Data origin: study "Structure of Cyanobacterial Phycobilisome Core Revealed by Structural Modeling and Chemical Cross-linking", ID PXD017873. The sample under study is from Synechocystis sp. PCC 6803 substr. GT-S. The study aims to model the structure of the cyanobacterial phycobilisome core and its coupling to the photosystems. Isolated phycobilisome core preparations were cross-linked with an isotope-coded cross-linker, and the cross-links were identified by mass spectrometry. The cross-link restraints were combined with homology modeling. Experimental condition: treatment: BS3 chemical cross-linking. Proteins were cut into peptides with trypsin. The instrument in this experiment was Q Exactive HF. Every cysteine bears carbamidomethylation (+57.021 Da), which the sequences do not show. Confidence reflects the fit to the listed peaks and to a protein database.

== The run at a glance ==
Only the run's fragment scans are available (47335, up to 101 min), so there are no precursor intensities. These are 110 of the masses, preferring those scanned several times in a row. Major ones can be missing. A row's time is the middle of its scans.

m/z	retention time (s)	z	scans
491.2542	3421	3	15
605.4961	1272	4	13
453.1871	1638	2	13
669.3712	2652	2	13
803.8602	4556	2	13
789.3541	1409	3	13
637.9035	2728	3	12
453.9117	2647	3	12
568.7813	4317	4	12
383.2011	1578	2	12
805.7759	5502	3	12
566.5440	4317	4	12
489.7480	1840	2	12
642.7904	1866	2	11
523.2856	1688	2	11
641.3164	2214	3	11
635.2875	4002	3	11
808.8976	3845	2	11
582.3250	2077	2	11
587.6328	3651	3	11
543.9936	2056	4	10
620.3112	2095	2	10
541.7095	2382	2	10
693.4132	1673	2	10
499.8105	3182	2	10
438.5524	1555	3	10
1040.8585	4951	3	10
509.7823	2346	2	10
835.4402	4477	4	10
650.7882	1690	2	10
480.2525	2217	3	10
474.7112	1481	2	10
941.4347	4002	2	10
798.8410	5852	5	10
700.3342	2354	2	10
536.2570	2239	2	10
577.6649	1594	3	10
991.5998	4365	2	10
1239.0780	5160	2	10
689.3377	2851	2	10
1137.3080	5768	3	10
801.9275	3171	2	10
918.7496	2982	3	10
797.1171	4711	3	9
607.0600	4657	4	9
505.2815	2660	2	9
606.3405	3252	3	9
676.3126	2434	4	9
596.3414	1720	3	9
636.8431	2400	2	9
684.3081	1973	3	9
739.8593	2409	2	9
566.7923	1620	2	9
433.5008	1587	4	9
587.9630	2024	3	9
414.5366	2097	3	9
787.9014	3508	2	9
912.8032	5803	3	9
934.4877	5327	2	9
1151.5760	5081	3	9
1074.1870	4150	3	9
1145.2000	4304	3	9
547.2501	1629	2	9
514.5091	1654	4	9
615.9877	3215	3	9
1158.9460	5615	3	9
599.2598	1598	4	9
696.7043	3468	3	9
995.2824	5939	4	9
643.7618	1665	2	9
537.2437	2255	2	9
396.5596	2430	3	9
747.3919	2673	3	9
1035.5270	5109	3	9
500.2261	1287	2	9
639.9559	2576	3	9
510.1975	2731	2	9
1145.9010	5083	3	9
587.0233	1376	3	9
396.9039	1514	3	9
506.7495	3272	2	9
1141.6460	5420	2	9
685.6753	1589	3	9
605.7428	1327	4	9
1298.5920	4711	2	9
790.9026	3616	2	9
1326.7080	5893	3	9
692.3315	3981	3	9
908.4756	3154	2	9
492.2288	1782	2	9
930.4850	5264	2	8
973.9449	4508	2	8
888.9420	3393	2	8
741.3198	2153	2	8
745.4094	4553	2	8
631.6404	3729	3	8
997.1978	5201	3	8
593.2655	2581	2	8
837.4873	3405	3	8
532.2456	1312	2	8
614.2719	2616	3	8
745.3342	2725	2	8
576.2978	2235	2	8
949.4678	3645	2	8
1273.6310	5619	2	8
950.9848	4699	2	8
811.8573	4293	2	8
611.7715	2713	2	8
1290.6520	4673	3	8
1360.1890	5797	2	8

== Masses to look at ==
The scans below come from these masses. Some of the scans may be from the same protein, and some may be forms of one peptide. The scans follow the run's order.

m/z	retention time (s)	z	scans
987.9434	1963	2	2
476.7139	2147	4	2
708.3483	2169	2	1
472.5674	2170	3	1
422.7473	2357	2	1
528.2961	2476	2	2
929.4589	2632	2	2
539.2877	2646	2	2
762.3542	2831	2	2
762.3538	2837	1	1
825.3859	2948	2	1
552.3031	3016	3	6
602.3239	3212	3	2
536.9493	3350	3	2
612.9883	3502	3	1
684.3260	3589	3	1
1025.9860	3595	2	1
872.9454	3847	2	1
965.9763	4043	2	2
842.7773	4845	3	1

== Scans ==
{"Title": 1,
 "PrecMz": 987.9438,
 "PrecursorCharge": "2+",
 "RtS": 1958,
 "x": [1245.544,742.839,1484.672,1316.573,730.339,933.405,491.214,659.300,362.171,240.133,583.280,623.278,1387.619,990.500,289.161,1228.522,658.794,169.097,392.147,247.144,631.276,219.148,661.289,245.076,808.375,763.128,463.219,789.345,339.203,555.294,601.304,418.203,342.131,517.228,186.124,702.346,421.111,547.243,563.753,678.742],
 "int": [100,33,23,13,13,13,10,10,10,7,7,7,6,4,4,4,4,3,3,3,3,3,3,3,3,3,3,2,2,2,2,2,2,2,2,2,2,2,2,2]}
Putative peptide: VFDEPAAPSQGSQNEEGGR
Confidence in the match: high
From: DNA-directed RNA polymerase subunit beta' (rpoC2, P73334)
Peak assignments: 169.097 = int. PA; 219.148 = a2; 240.133 = int. PAA; 245.076 = int. DE; 247.144 = b2; 289.161 = y3; 342.131 = int. DEP; 362.171 = b3; 392.147 = int. FDE; 418.203 = y4; 463.219 = a4; 491.214 = b4; 547.243 = y5; 623.278 = y12²⁺; 658.794 = y13²⁺; 659.300 = b6; 661.289 = y6; 702.346 = a7; 730.339 = b7; 742.839 = y15²⁺; 789.345 = y7; 933.405 = y9; 1228.522 = y12-NH3; 1245.544 = y12; 1316.573 = y13; 1387.619 = y14; 1484.672 = y15

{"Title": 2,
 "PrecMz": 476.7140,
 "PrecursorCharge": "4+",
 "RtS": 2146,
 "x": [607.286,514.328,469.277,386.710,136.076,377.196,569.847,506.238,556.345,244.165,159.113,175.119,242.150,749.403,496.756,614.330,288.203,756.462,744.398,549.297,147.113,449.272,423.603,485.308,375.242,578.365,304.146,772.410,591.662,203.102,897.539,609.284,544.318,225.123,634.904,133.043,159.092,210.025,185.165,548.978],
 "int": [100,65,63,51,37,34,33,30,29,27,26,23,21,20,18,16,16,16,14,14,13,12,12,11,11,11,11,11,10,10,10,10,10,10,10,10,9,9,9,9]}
Putative peptide: SVCQNCYGWSLAHGHK
Confidence in the match: fairly high
From: DNA-directed RNA polymerase subunit beta' (rpoC2, P73334)
Peak assignments: 133.043 = Imm-C(cam); 136.076 = Imm-Y; 147.113 = y1; 159.092 = Imm-W; 159.113 = a2; 496.756 = y9²⁺; 549.297 = y5; 749.403 = y7

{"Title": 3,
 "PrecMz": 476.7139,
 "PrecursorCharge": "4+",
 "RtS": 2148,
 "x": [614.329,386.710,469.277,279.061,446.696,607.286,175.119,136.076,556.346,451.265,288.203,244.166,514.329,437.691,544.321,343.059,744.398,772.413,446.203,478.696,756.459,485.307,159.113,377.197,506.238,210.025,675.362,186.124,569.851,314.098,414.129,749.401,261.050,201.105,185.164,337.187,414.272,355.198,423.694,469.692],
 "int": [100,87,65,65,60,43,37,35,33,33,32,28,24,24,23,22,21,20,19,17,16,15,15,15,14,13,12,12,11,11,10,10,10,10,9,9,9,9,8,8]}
Putative peptide: SVCQNCYGWSLAHGHK
Confidence in the match: low
From: DNA-directed RNA polymerase subunit beta' (rpoC2, P73334), if the peptide is right
Peak assignments: 136.076 = Imm-Y; 159.113 = a2; 749.401 = y7

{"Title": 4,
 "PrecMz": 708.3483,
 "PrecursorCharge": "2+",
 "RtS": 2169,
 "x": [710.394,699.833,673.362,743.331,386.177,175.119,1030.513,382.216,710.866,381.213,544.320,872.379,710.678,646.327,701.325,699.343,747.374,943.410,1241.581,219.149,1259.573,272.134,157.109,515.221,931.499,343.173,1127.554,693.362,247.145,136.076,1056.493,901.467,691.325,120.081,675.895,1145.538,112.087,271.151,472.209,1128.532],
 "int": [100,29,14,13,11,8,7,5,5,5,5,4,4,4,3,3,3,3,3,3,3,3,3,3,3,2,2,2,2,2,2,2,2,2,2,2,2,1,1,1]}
Putative peptide: RNDEIDEALANR
Confidence in the match: high
From: DNA-directed RNA polymerase subunit beta' (rpoC2, P73334)
Peak assignments: 112.087 = Imm-R-NH3; 157.109 = y1-H2O; 175.119 = y1; 271.151 = b2; 272.134 = y2-NH3; 343.173 = y3-NH3; 386.177 = b3; 472.209 = b8²⁺; 515.221 = b4; 544.320 = y5; 673.362 = y6; 699.343 = parent-H2O²⁺; 699.833 = parent-NH3²⁺; 743.331 = b6; 872.379 = b7; 901.467 = y8; 943.410 = b8; 1030.513 = y9; 1056.493 = b9; 1145.538 = y10; 1241.581 = b11; 1259.573 = y11

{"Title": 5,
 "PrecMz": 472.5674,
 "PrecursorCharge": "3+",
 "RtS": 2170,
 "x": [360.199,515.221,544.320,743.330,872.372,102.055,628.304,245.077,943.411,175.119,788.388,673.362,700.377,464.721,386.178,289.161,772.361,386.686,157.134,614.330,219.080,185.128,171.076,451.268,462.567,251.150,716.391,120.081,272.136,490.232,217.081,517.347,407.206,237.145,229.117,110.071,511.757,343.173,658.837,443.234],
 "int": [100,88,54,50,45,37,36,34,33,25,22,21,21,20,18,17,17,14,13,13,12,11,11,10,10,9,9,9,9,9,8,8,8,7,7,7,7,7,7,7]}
The same neutral mass as scan 4, at another charge and at about the same time. The peaks in common include scan 4's b3, b4, b6, b7, b8, y1, y5 and y6.
Putative peptide: RNDEIDEALANR
Confidence in the match: high
From: DNA-directed RNA polymerase subunit beta' (rpoC2, P73334)
Peak assignments: 102.055 = Imm-E; 157.134 = int. AL-CO; 175.119 = y1; 185.128 = int. AL; 217.081 = int. DE-CO; 229.117 = int. ID; 237.145 = y4²⁺; 245.077 = int. DE; 272.136 = y2-NH3; 289.161 = y2; 343.173 = y3-NH3; 360.199 = y3; 386.178 = b3; 515.221 = b4; 544.320 = y5; 628.304 = b5; 673.362 = y6; 743.330 = b6; 788.388 = y7; 872.372 = b7; 943.411 = b8

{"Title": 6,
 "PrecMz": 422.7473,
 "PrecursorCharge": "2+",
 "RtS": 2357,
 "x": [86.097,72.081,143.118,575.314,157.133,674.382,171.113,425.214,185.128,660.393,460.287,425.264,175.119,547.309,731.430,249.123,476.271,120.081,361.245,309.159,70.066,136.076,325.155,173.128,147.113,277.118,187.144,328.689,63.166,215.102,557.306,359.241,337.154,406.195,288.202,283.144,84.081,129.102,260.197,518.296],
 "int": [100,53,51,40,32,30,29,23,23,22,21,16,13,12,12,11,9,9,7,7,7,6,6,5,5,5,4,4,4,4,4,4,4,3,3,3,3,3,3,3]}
Putative peptide: GLVDTALR
Confidence in the match: high
From: DNA-directed RNA polymerase subunit beta' (rpoC2, P73334)
Peak assignments: 72.081 = Imm-V; 86.097 = Imm-L/I; 143.118 = a2; 157.133 = int. AL-CO; 171.113 = b2; 175.119 = y1; 185.128 = int. AL; 215.102 = int. VD; 288.202 = y2; 328.689 = y6-H2O²⁺; 359.241 = y3; 460.287 = y4; 557.306 = y5-H2O; 575.314 = y5; 674.382 = y6

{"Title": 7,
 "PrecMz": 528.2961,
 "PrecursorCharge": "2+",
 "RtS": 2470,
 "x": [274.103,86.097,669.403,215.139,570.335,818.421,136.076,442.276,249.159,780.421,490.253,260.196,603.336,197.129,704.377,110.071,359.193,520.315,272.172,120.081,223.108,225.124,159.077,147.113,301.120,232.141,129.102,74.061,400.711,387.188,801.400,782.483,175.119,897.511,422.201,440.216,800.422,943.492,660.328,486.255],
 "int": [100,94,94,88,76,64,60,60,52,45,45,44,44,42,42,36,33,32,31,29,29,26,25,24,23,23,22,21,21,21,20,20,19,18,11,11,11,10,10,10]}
Putative peptide: TGDIVQGLPR
Confidence in the match: high
From: DNA-directed RNA polymerase subunit beta' (rpoC2, P73334)
Peak assignments: 74.061 = a1; 86.097 = Imm-L/I; 159.077 = b2; 175.119 = y1; 272.172 = y2; 274.103 = b3; 359.193 = a4; 387.188 = b4; 442.276 = y4; 486.255 = b5; 570.335 = y5; 669.403 = y6; 782.483 = y7; 897.511 = y8

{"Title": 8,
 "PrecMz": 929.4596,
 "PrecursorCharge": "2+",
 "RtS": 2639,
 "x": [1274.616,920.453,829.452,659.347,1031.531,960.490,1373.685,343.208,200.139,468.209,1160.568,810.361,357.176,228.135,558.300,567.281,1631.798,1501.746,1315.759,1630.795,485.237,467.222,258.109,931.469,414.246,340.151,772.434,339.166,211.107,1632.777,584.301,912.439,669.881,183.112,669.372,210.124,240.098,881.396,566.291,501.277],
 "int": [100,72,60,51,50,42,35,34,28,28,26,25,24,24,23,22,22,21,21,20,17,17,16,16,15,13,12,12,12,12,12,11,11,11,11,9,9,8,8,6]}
Putative peptide: QVEQVNEAMGITGSAPAR
Confidence in the match: high
From: DNA-directed RNA polymerase subunit beta' (rpoC2, P73334)
Peak assignments: 200.139 = a2; 210.124 = b2-H2O; 211.107 = b2-NH3; 228.135 = b2; 240.098 = int. EQ-H2O; 258.109 = int. EQ; 339.166 = b3-H2O; 340.151 = b3-NH3; 343.208 = y3; 357.176 = b3; 414.246 = y4; 467.222 = b4-H2O; 468.209 = b4-NH3; 485.237 = b4; 501.277 = y5; 558.300 = y6; 566.291 = b5-H2O; 567.281 = b5-NH3; 584.301 = b5; 659.347 = y7; 772.434 = y8; 810.361 = b7-NH3; 829.452 = y9; 881.396 = b8-NH3; 920.453 = parent-H2O²⁺; 960.490 = y10; 1031.531 = y11; 1160.568 = y12; 1274.616 = y13; 1373.685 = y14; 1501.746 = y15; 1630.795 = y16; 1631.798 = y16 iso1

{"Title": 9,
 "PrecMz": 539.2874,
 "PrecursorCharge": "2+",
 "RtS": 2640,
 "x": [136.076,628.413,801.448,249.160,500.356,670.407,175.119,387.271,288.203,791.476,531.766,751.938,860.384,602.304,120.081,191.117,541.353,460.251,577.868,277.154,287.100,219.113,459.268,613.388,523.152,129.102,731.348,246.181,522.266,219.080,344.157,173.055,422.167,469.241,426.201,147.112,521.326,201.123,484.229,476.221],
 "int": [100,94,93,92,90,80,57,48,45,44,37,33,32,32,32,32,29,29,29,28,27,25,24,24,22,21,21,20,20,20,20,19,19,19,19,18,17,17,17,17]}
Putative peptide: GDNYQLVLR
Confidence in the match: high
From: DNA-directed RNA polymerase subunit beta' (rpoC2, P73334)
Peak assignments: 136.076 = Imm-Y; 173.055 = b2; 175.119 = y1; 287.100 = b3; 288.203 = y2; 387.271 = y3; 500.356 = y4; 628.413 = y5; 791.476 = y6

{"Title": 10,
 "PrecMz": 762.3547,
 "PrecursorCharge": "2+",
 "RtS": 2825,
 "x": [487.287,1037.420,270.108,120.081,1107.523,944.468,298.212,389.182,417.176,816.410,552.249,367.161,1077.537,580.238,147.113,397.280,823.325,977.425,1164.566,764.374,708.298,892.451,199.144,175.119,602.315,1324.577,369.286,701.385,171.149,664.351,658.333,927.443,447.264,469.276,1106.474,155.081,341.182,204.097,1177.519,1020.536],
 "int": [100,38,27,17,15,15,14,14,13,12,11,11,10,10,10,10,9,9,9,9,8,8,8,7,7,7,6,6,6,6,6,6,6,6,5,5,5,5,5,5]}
Putative peptide: PGDFYQDVDPGSVK
Confidence in the match: high
From: DNA-directed RNA polymerase subunit beta' (rpoC2, P73334)
Peak assignments: 120.081 = Imm-F; 147.113 = y1; 155.081 = b2; 270.108 = b3; 341.182 = int. PGSV; 389.182 = a4; 417.176 = b4; 469.276 = y5-H2O; 487.287 = y5; 552.249 = a5; 580.238 = b5; 602.315 = y6; 701.385 = y7; 708.298 = b6; 816.410 = y8; 823.325 = b7; 927.443 = y9-NH3; 944.468 = y9; 1037.420 = b9; 1107.523 = y10

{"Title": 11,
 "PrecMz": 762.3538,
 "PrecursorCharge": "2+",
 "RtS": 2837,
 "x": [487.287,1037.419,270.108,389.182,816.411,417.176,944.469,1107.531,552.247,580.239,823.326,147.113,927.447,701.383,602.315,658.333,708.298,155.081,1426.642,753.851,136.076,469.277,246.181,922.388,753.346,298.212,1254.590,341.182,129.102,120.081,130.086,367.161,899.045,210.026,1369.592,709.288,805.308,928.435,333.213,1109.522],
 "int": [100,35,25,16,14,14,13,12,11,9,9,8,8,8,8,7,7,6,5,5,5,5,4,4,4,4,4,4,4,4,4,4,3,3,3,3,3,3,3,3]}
The same precursor as scan 10 and at about the same time. Recurring here: that scan's b9, y1, y5, y6, y7, y8, y9 and y10.
Putative peptide: PGDFYQDVDPGSVK
Confidence in the match: high
From: DNA-directed RNA polymerase subunit beta' (rpoC2, P73334)
Peak assignments: 120.081 = Imm-F; 129.102 = y1-H2O; 130.086 = y1-NH3; 136.076 = Imm-Y; 147.113 = y1; 155.081 = b2; 246.181 = y2; 270.108 = b3; 333.213 = y3; 341.182 = int. PGSV; 389.182 = a4; 417.176 = b4; 469.277 = y5-H2O; 487.287 = y5; 552.247 = a5; 580.239 = b5; 602.315 = y6; 701.383 = y7; 708.298 = b6; 753.346 = parent-H2O²⁺; 753.851 = parent-H2O²⁺ iso1; 805.308 = b7-H2O; 816.411 = y8; 823.326 = b7; 922.388 = b8; 927.447 = y9-NH3; 944.469 = y9; 1037.419 = b9; 1107.531 = y10; 1254.590 = y11; 1426.642 = y13

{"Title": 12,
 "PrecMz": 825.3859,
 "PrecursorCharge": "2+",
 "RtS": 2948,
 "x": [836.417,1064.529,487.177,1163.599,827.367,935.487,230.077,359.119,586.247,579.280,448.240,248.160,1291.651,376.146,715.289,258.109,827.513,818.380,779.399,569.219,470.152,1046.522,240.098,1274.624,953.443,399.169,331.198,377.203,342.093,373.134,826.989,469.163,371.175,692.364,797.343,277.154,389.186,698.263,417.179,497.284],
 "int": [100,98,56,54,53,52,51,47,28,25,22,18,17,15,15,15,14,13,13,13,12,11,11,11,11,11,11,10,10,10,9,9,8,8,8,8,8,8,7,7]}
Putative peptide: NDEQVEVGSIMAETK
Confidence in the match: high
From: DNA-directed RNA polymerase subunit beta' (rpoC2, P73334)
Peak assignments: 230.077 = b2; 240.098 = int. EQ-H2O; 248.160 = y2; 258.109 = int. EQ; 342.093 = b3-NH3; 359.119 = b3; 373.134 = int. DEQ; 377.203 = y3; 389.186 = int. GSIM; 448.240 = y4; 469.163 = b4-H2O; 470.152 = b4-NH3; 487.177 = b4; 569.219 = b5-NH3; 579.280 = y5; 586.247 = b5; 692.364 = y6; 698.263 = b6-NH3; 715.289 = b6; 779.399 = y7; 836.417 = y8; 935.487 = y9; 1046.522 = y10-H2O; 1064.529 = y10; 1163.599 = y11; 1274.624 = y12-NH3; 1291.651 = y12

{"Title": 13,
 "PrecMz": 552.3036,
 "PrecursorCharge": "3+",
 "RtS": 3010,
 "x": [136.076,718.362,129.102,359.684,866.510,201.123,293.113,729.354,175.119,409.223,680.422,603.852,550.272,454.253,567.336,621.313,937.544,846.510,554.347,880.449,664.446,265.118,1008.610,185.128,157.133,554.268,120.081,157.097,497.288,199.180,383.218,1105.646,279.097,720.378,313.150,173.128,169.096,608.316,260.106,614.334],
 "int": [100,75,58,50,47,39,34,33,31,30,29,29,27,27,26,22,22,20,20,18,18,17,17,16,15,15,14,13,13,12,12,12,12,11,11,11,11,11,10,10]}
Putative peptide: RPALILSDAPAFNNR
Confidence in the match: fairly high
From: Sll1130 protein (sll1130, P73488)
Peak assignments: 120.081 = Imm-F; 175.119 = y1; 359.684 = y6²⁺; 550.272 = y4; 621.313 = y5; 664.446 = b6; 718.362 = y6; 866.510 = b8; 937.544 = b9; 1105.646 = b11

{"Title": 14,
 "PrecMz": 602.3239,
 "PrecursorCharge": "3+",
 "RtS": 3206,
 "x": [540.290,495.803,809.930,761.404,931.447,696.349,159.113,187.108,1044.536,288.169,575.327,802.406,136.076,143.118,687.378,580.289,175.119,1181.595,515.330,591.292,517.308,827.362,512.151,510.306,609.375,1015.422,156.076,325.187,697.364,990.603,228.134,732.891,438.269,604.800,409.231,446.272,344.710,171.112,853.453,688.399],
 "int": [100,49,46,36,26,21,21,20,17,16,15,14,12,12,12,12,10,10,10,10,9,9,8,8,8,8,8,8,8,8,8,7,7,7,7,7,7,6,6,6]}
Putative peptide: VSPGAVLHIEDGDLVQR
Confidence in the match: high
From: DNA-directed RNA polymerase subunit beta' (rpoC2, P73334)
Peak assignments: 143.118 = int. AV-CO; 159.113 = a2; 171.112 = int. AV; 175.119 = y1; 187.108 = b2; 228.134 = int. VQ; 325.187 = int. PGAV; 438.269 = int. PGAVL; 515.330 = y4; 540.290 = y15³⁺; 575.327 = int. PGAVLH; 687.378 = y6; 732.891 = y13²⁺; 761.404 = y14²⁺; 802.406 = y7; 809.930 = y15²⁺; 853.453 = y16²⁺; 931.447 = y8; 1044.536 = y9; 1181.595 = y10

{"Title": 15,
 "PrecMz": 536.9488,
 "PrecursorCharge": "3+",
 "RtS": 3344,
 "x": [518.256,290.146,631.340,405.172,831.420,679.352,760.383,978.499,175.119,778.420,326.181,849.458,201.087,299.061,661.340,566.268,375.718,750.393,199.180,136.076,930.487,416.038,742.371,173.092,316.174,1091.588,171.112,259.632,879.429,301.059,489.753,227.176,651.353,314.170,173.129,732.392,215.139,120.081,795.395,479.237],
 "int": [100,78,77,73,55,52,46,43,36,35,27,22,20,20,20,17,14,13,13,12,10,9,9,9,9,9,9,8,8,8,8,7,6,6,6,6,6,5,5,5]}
Putative peptide: VQNHSIVAELIDDR
Confidence in the match: high
From: DNA-directed RNA polymerase subunit beta' (rpoC2, P73334)
Peak assignments: 171.112 = int. VA; 173.092 = int. AE-CO; 175.119 = y1; 199.180 = int. LI-CO; 201.087 = int. AE; 227.176 = int. LI; 259.632 = y4²⁺; 290.146 = y2; 314.170 = int. AEL; 316.174 = y5²⁺; 405.172 = y3; 479.237 = b4; 489.753 = b9²⁺; 518.256 = y4; 566.268 = b5; 631.340 = y5; 651.353 = a6; 661.340 = b6-H2O; 679.352 = b6; 742.371 = y6-H2O; 760.383 = y6; 778.420 = b7; 831.420 = y7; 849.458 = b8; 930.487 = y8; 978.499 = b9; 1091.588 = b10

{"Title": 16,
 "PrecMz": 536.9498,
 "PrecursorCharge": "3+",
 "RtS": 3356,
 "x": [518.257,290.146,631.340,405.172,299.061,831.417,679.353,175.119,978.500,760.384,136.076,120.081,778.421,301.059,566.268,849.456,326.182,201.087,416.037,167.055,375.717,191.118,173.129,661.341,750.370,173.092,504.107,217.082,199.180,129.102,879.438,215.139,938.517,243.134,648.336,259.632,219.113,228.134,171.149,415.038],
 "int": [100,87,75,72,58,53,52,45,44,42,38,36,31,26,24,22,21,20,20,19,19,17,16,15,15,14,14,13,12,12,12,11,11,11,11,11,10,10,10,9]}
The same precursor as scan 15 and at about the same time. Shared peaks include scan 15's y1, y2, y3, y4, y4²⁺, y5, y6 and y7.
Putative peptide: VQNHSIVAELIDDR
Confidence in the match: high
From: DNA-directed RNA polymerase subunit beta' (rpoC2, P73334)
Peak assignments: 173.092 = int. AE-CO; 175.119 = y1; 201.087 = int. AE; 215.139 = int. EL-CO; 228.134 = b2; 243.134 = int. EL; 259.632 = y4²⁺; 290.146 = y2; 405.172 = y3; 518.257 = y4; 566.268 = b5; 631.340 = y5; 661.341 = b6-H2O; 679.353 = b6; 760.384 = y6; 778.421 = b7; 831.417 = y7; 849.456 = b8; 978.500 = b9

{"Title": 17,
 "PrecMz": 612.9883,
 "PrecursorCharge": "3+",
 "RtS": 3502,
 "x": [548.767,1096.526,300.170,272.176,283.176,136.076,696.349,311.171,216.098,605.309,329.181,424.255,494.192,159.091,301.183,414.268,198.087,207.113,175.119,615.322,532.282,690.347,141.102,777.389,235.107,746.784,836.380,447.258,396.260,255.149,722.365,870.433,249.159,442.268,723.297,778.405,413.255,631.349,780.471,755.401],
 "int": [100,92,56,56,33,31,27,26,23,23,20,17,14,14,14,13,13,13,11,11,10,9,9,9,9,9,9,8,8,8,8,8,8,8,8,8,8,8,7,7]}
Putative peptide: GGTLLWIPEETHEINK
Confidence in the match: fairly high
From: DNA-directed RNA polymerase subunit beta' (rpoC2, P73334)
Peak assignments: 159.091 = Imm-W; 198.087 = b3-H2O; 216.098 = b3; 272.176 = int. LW-CO; 300.170 = int. LW; 311.171 = b4-H2O; 329.181 = b4; 413.255 = int. LLW; 414.268 = a5; 424.255 = b5-H2O; 442.268 = b5; 548.767 = y9²⁺; 605.309 = y10²⁺; 723.297 = int. PEETHE; 870.433 = y7; 1096.526 = y9

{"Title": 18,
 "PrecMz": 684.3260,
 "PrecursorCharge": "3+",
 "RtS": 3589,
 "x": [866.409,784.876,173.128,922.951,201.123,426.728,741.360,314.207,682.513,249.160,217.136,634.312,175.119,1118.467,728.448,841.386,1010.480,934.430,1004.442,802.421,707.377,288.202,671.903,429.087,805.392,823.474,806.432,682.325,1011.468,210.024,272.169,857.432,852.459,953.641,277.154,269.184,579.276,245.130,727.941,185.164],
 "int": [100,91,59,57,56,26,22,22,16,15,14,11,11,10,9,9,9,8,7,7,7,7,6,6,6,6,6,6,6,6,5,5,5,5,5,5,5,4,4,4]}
Putative peptide: APGVCQVEYLEDESVDIK
Confidence in the match: low
From: DNA-directed RNA polymerase subunit beta' (rpoC2, P73334), if the peptide is right
Peak assignments: 805.392 = y7; 841.386 = b8; 934.430 = y8; 1004.442 = b9

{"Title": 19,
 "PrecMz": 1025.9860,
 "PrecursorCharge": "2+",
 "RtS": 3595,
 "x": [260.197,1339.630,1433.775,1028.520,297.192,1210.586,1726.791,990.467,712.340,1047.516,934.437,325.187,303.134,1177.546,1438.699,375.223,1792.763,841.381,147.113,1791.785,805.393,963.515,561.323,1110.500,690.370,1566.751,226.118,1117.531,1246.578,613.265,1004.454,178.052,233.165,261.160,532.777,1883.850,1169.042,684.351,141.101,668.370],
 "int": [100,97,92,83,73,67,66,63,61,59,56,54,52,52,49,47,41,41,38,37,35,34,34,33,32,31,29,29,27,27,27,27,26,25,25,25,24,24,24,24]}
Putative peptide: APGVCQVEYLEDESVDIK
Confidence in the match: high
From: DNA-directed RNA polymerase subunit beta' (rpoC2, P73334)
Peak assignments: 141.101 = a2; 147.113 = y1; 226.118 = b3; 260.197 = y2; 297.192 = a4; 325.187 = b4; 375.223 = y3; 561.323 = y5; 613.265 = b6; 684.351 = a7; 690.370 = y6; 712.340 = b7; 805.393 = y7; 841.381 = b8; 934.437 = y8; 990.467 = y17²⁺; 1004.454 = b9; 1047.516 = y9; 1117.531 = b10; 1210.586 = y10; 1246.578 = b11; 1339.630 = y11; 1438.699 = y12; 1566.751 = y13; 1726.791 = y14; 1791.785 = b16

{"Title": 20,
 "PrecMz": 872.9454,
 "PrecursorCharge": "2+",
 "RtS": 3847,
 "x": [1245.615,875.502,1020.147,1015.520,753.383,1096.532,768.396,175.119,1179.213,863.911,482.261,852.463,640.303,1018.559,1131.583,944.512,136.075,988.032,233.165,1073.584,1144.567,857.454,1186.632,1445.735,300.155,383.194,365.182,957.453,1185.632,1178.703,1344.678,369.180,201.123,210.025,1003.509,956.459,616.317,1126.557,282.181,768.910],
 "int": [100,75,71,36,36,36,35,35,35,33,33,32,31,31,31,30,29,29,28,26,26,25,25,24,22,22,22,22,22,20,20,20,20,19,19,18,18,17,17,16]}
Putative peptide: EGLTVTEYVISSYGAR
Confidence in the match: high
From: DNA-directed RNA polymerase subunit beta' (rpoC2, P73334)
Peak assignments: 136.075 = Imm-Y; 175.119 = y1; 300.155 = b3; 383.194 = b4-H2O; 482.261 = b5-H2O; 640.303 = y6; 753.383 = y7; 852.463 = y8; 1015.520 = y9; 1126.557 = y10-H2O; 1144.567 = y10; 1245.615 = y11; 1344.678 = y12; 1445.735 = y13

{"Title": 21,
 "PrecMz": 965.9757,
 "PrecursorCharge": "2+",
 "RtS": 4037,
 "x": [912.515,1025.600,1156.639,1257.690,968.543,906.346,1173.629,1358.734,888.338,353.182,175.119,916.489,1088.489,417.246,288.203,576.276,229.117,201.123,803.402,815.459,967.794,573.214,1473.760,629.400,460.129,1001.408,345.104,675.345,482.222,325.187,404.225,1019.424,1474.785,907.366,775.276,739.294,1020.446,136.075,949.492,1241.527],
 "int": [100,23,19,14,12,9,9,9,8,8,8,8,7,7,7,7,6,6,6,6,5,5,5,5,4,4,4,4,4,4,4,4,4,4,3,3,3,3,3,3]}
Putative peptide: IDDGGDTTMLPGELVELR
Confidence in the match: high
From: DNA-directed RNA polymerase subunit beta' (rpoC2, P73334)
Peak assignments: 175.119 = y1; 201.123 = a2; 229.117 = b2; 288.203 = y2; 345.104 = int. DDGG; 417.246 = y3; 573.214 = b6; 629.400 = y5; 815.459 = y7; 888.338 = b9-H2O; 906.346 = b9; 912.515 = y8; 1019.424 = b10; 1025.600 = y9; 1156.639 = y10; 1257.690 = y11; 1358.734 = y12; 1473.760 = y13

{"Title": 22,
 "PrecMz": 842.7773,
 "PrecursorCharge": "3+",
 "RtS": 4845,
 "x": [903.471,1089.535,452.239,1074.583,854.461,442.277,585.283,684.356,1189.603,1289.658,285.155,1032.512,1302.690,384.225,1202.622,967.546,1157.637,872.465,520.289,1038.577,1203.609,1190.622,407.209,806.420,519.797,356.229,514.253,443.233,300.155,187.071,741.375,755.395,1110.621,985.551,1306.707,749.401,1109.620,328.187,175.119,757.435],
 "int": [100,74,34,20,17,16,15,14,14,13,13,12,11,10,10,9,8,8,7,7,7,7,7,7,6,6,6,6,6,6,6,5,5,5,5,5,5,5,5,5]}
Putative peptide: VDLGEAVGIIAAQSIGEPGTQLTMR
Confidence in the match: high
From: DNA-directed RNA polymerase subunit beta' (rpoC2, P73334)
Peak assignments: 175.119 = y1; 187.071 = int. GE; 300.155 = int. LGE; 328.187 = b3; 384.225 = int. IAAQ; 407.209 = y3; 443.233 = y8-H2O²⁺; 452.239 = y8²⁺; 514.253 = b5; 520.289 = y4; 585.283 = b6; 684.356 = b7; 741.375 = b8; 749.401 = y6; 806.420 = y7; 854.461 = b9; 903.471 = y8; 967.546 = b10; 1032.512 = y9; 1038.577 = b11; 1089.535 = y10; 1109.620 = b12; 1110.621 = b12 iso1; 1202.622 = y11; 1289.658 = y12; 1306.707 = b14-H2O

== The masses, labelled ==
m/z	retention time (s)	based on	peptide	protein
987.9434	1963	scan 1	VFDEPAAPSQGSQNEEGGR	rpoC2
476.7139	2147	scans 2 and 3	SVCQNCYGWSLAHGHK	rpoC2
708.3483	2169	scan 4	RNDEIDEALANR	rpoC2
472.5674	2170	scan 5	RNDEIDEALANR	rpoC2
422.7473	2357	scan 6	GLVDTALR	rpoC2
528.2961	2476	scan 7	TGDIVQGLPR	rpoC2
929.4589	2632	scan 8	QVEQVNEAMGITGSAPAR	rpoC2
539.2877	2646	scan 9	GDNYQLVLR	rpoC2
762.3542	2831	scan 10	PGDFYQDVDPGSVK	rpoC2
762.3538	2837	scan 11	PGDFYQDVDPGSVK	rpoC2
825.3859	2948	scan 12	NDEQVEVGSIMAETK	rpoC2
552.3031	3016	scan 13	RPALILSDAPAFNNR	Sll1130 protein (P73488)
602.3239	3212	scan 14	VSPGAVLHIEDGDLVQR	rpoC2
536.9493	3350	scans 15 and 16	VQNHSIVAELIDDR	rpoC2
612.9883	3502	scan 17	GGTLLWIPEETHEINK	rpoC2
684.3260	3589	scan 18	APGVCQVEYLEDESVDIK (uncertain)	rpoC2, if the peptide is right
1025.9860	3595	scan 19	APGVCQVEYLEDESVDIK	rpoC2
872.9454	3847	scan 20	EGLTVTEYVISSYGAR	rpoC2
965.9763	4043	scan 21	IDDGGDTTMLPGELVELR	rpoC2
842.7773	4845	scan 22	VDLGEAVGIIAAQSIGEPGTQLTMR	rpoC2

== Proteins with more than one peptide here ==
- Scans 1, 2, 4, 5, 6, 7, 8, 9, 10, 11, 12, 14, 15, 16, 17, 19, 20, 21 and 22: 16 peptides of DNA-directed RNA polymerase subunit beta' (rpoC2, P73334). These scans cover residues 165-180, 182-189, 259-270, 291-331, 493-507, 569-582, 612-627, 674-687, 733-751, 931-939, 946-962, 976-985, 1004-1021 and 1126-1161 of its 1317 residues. Scans 3 and 18 may belong here too.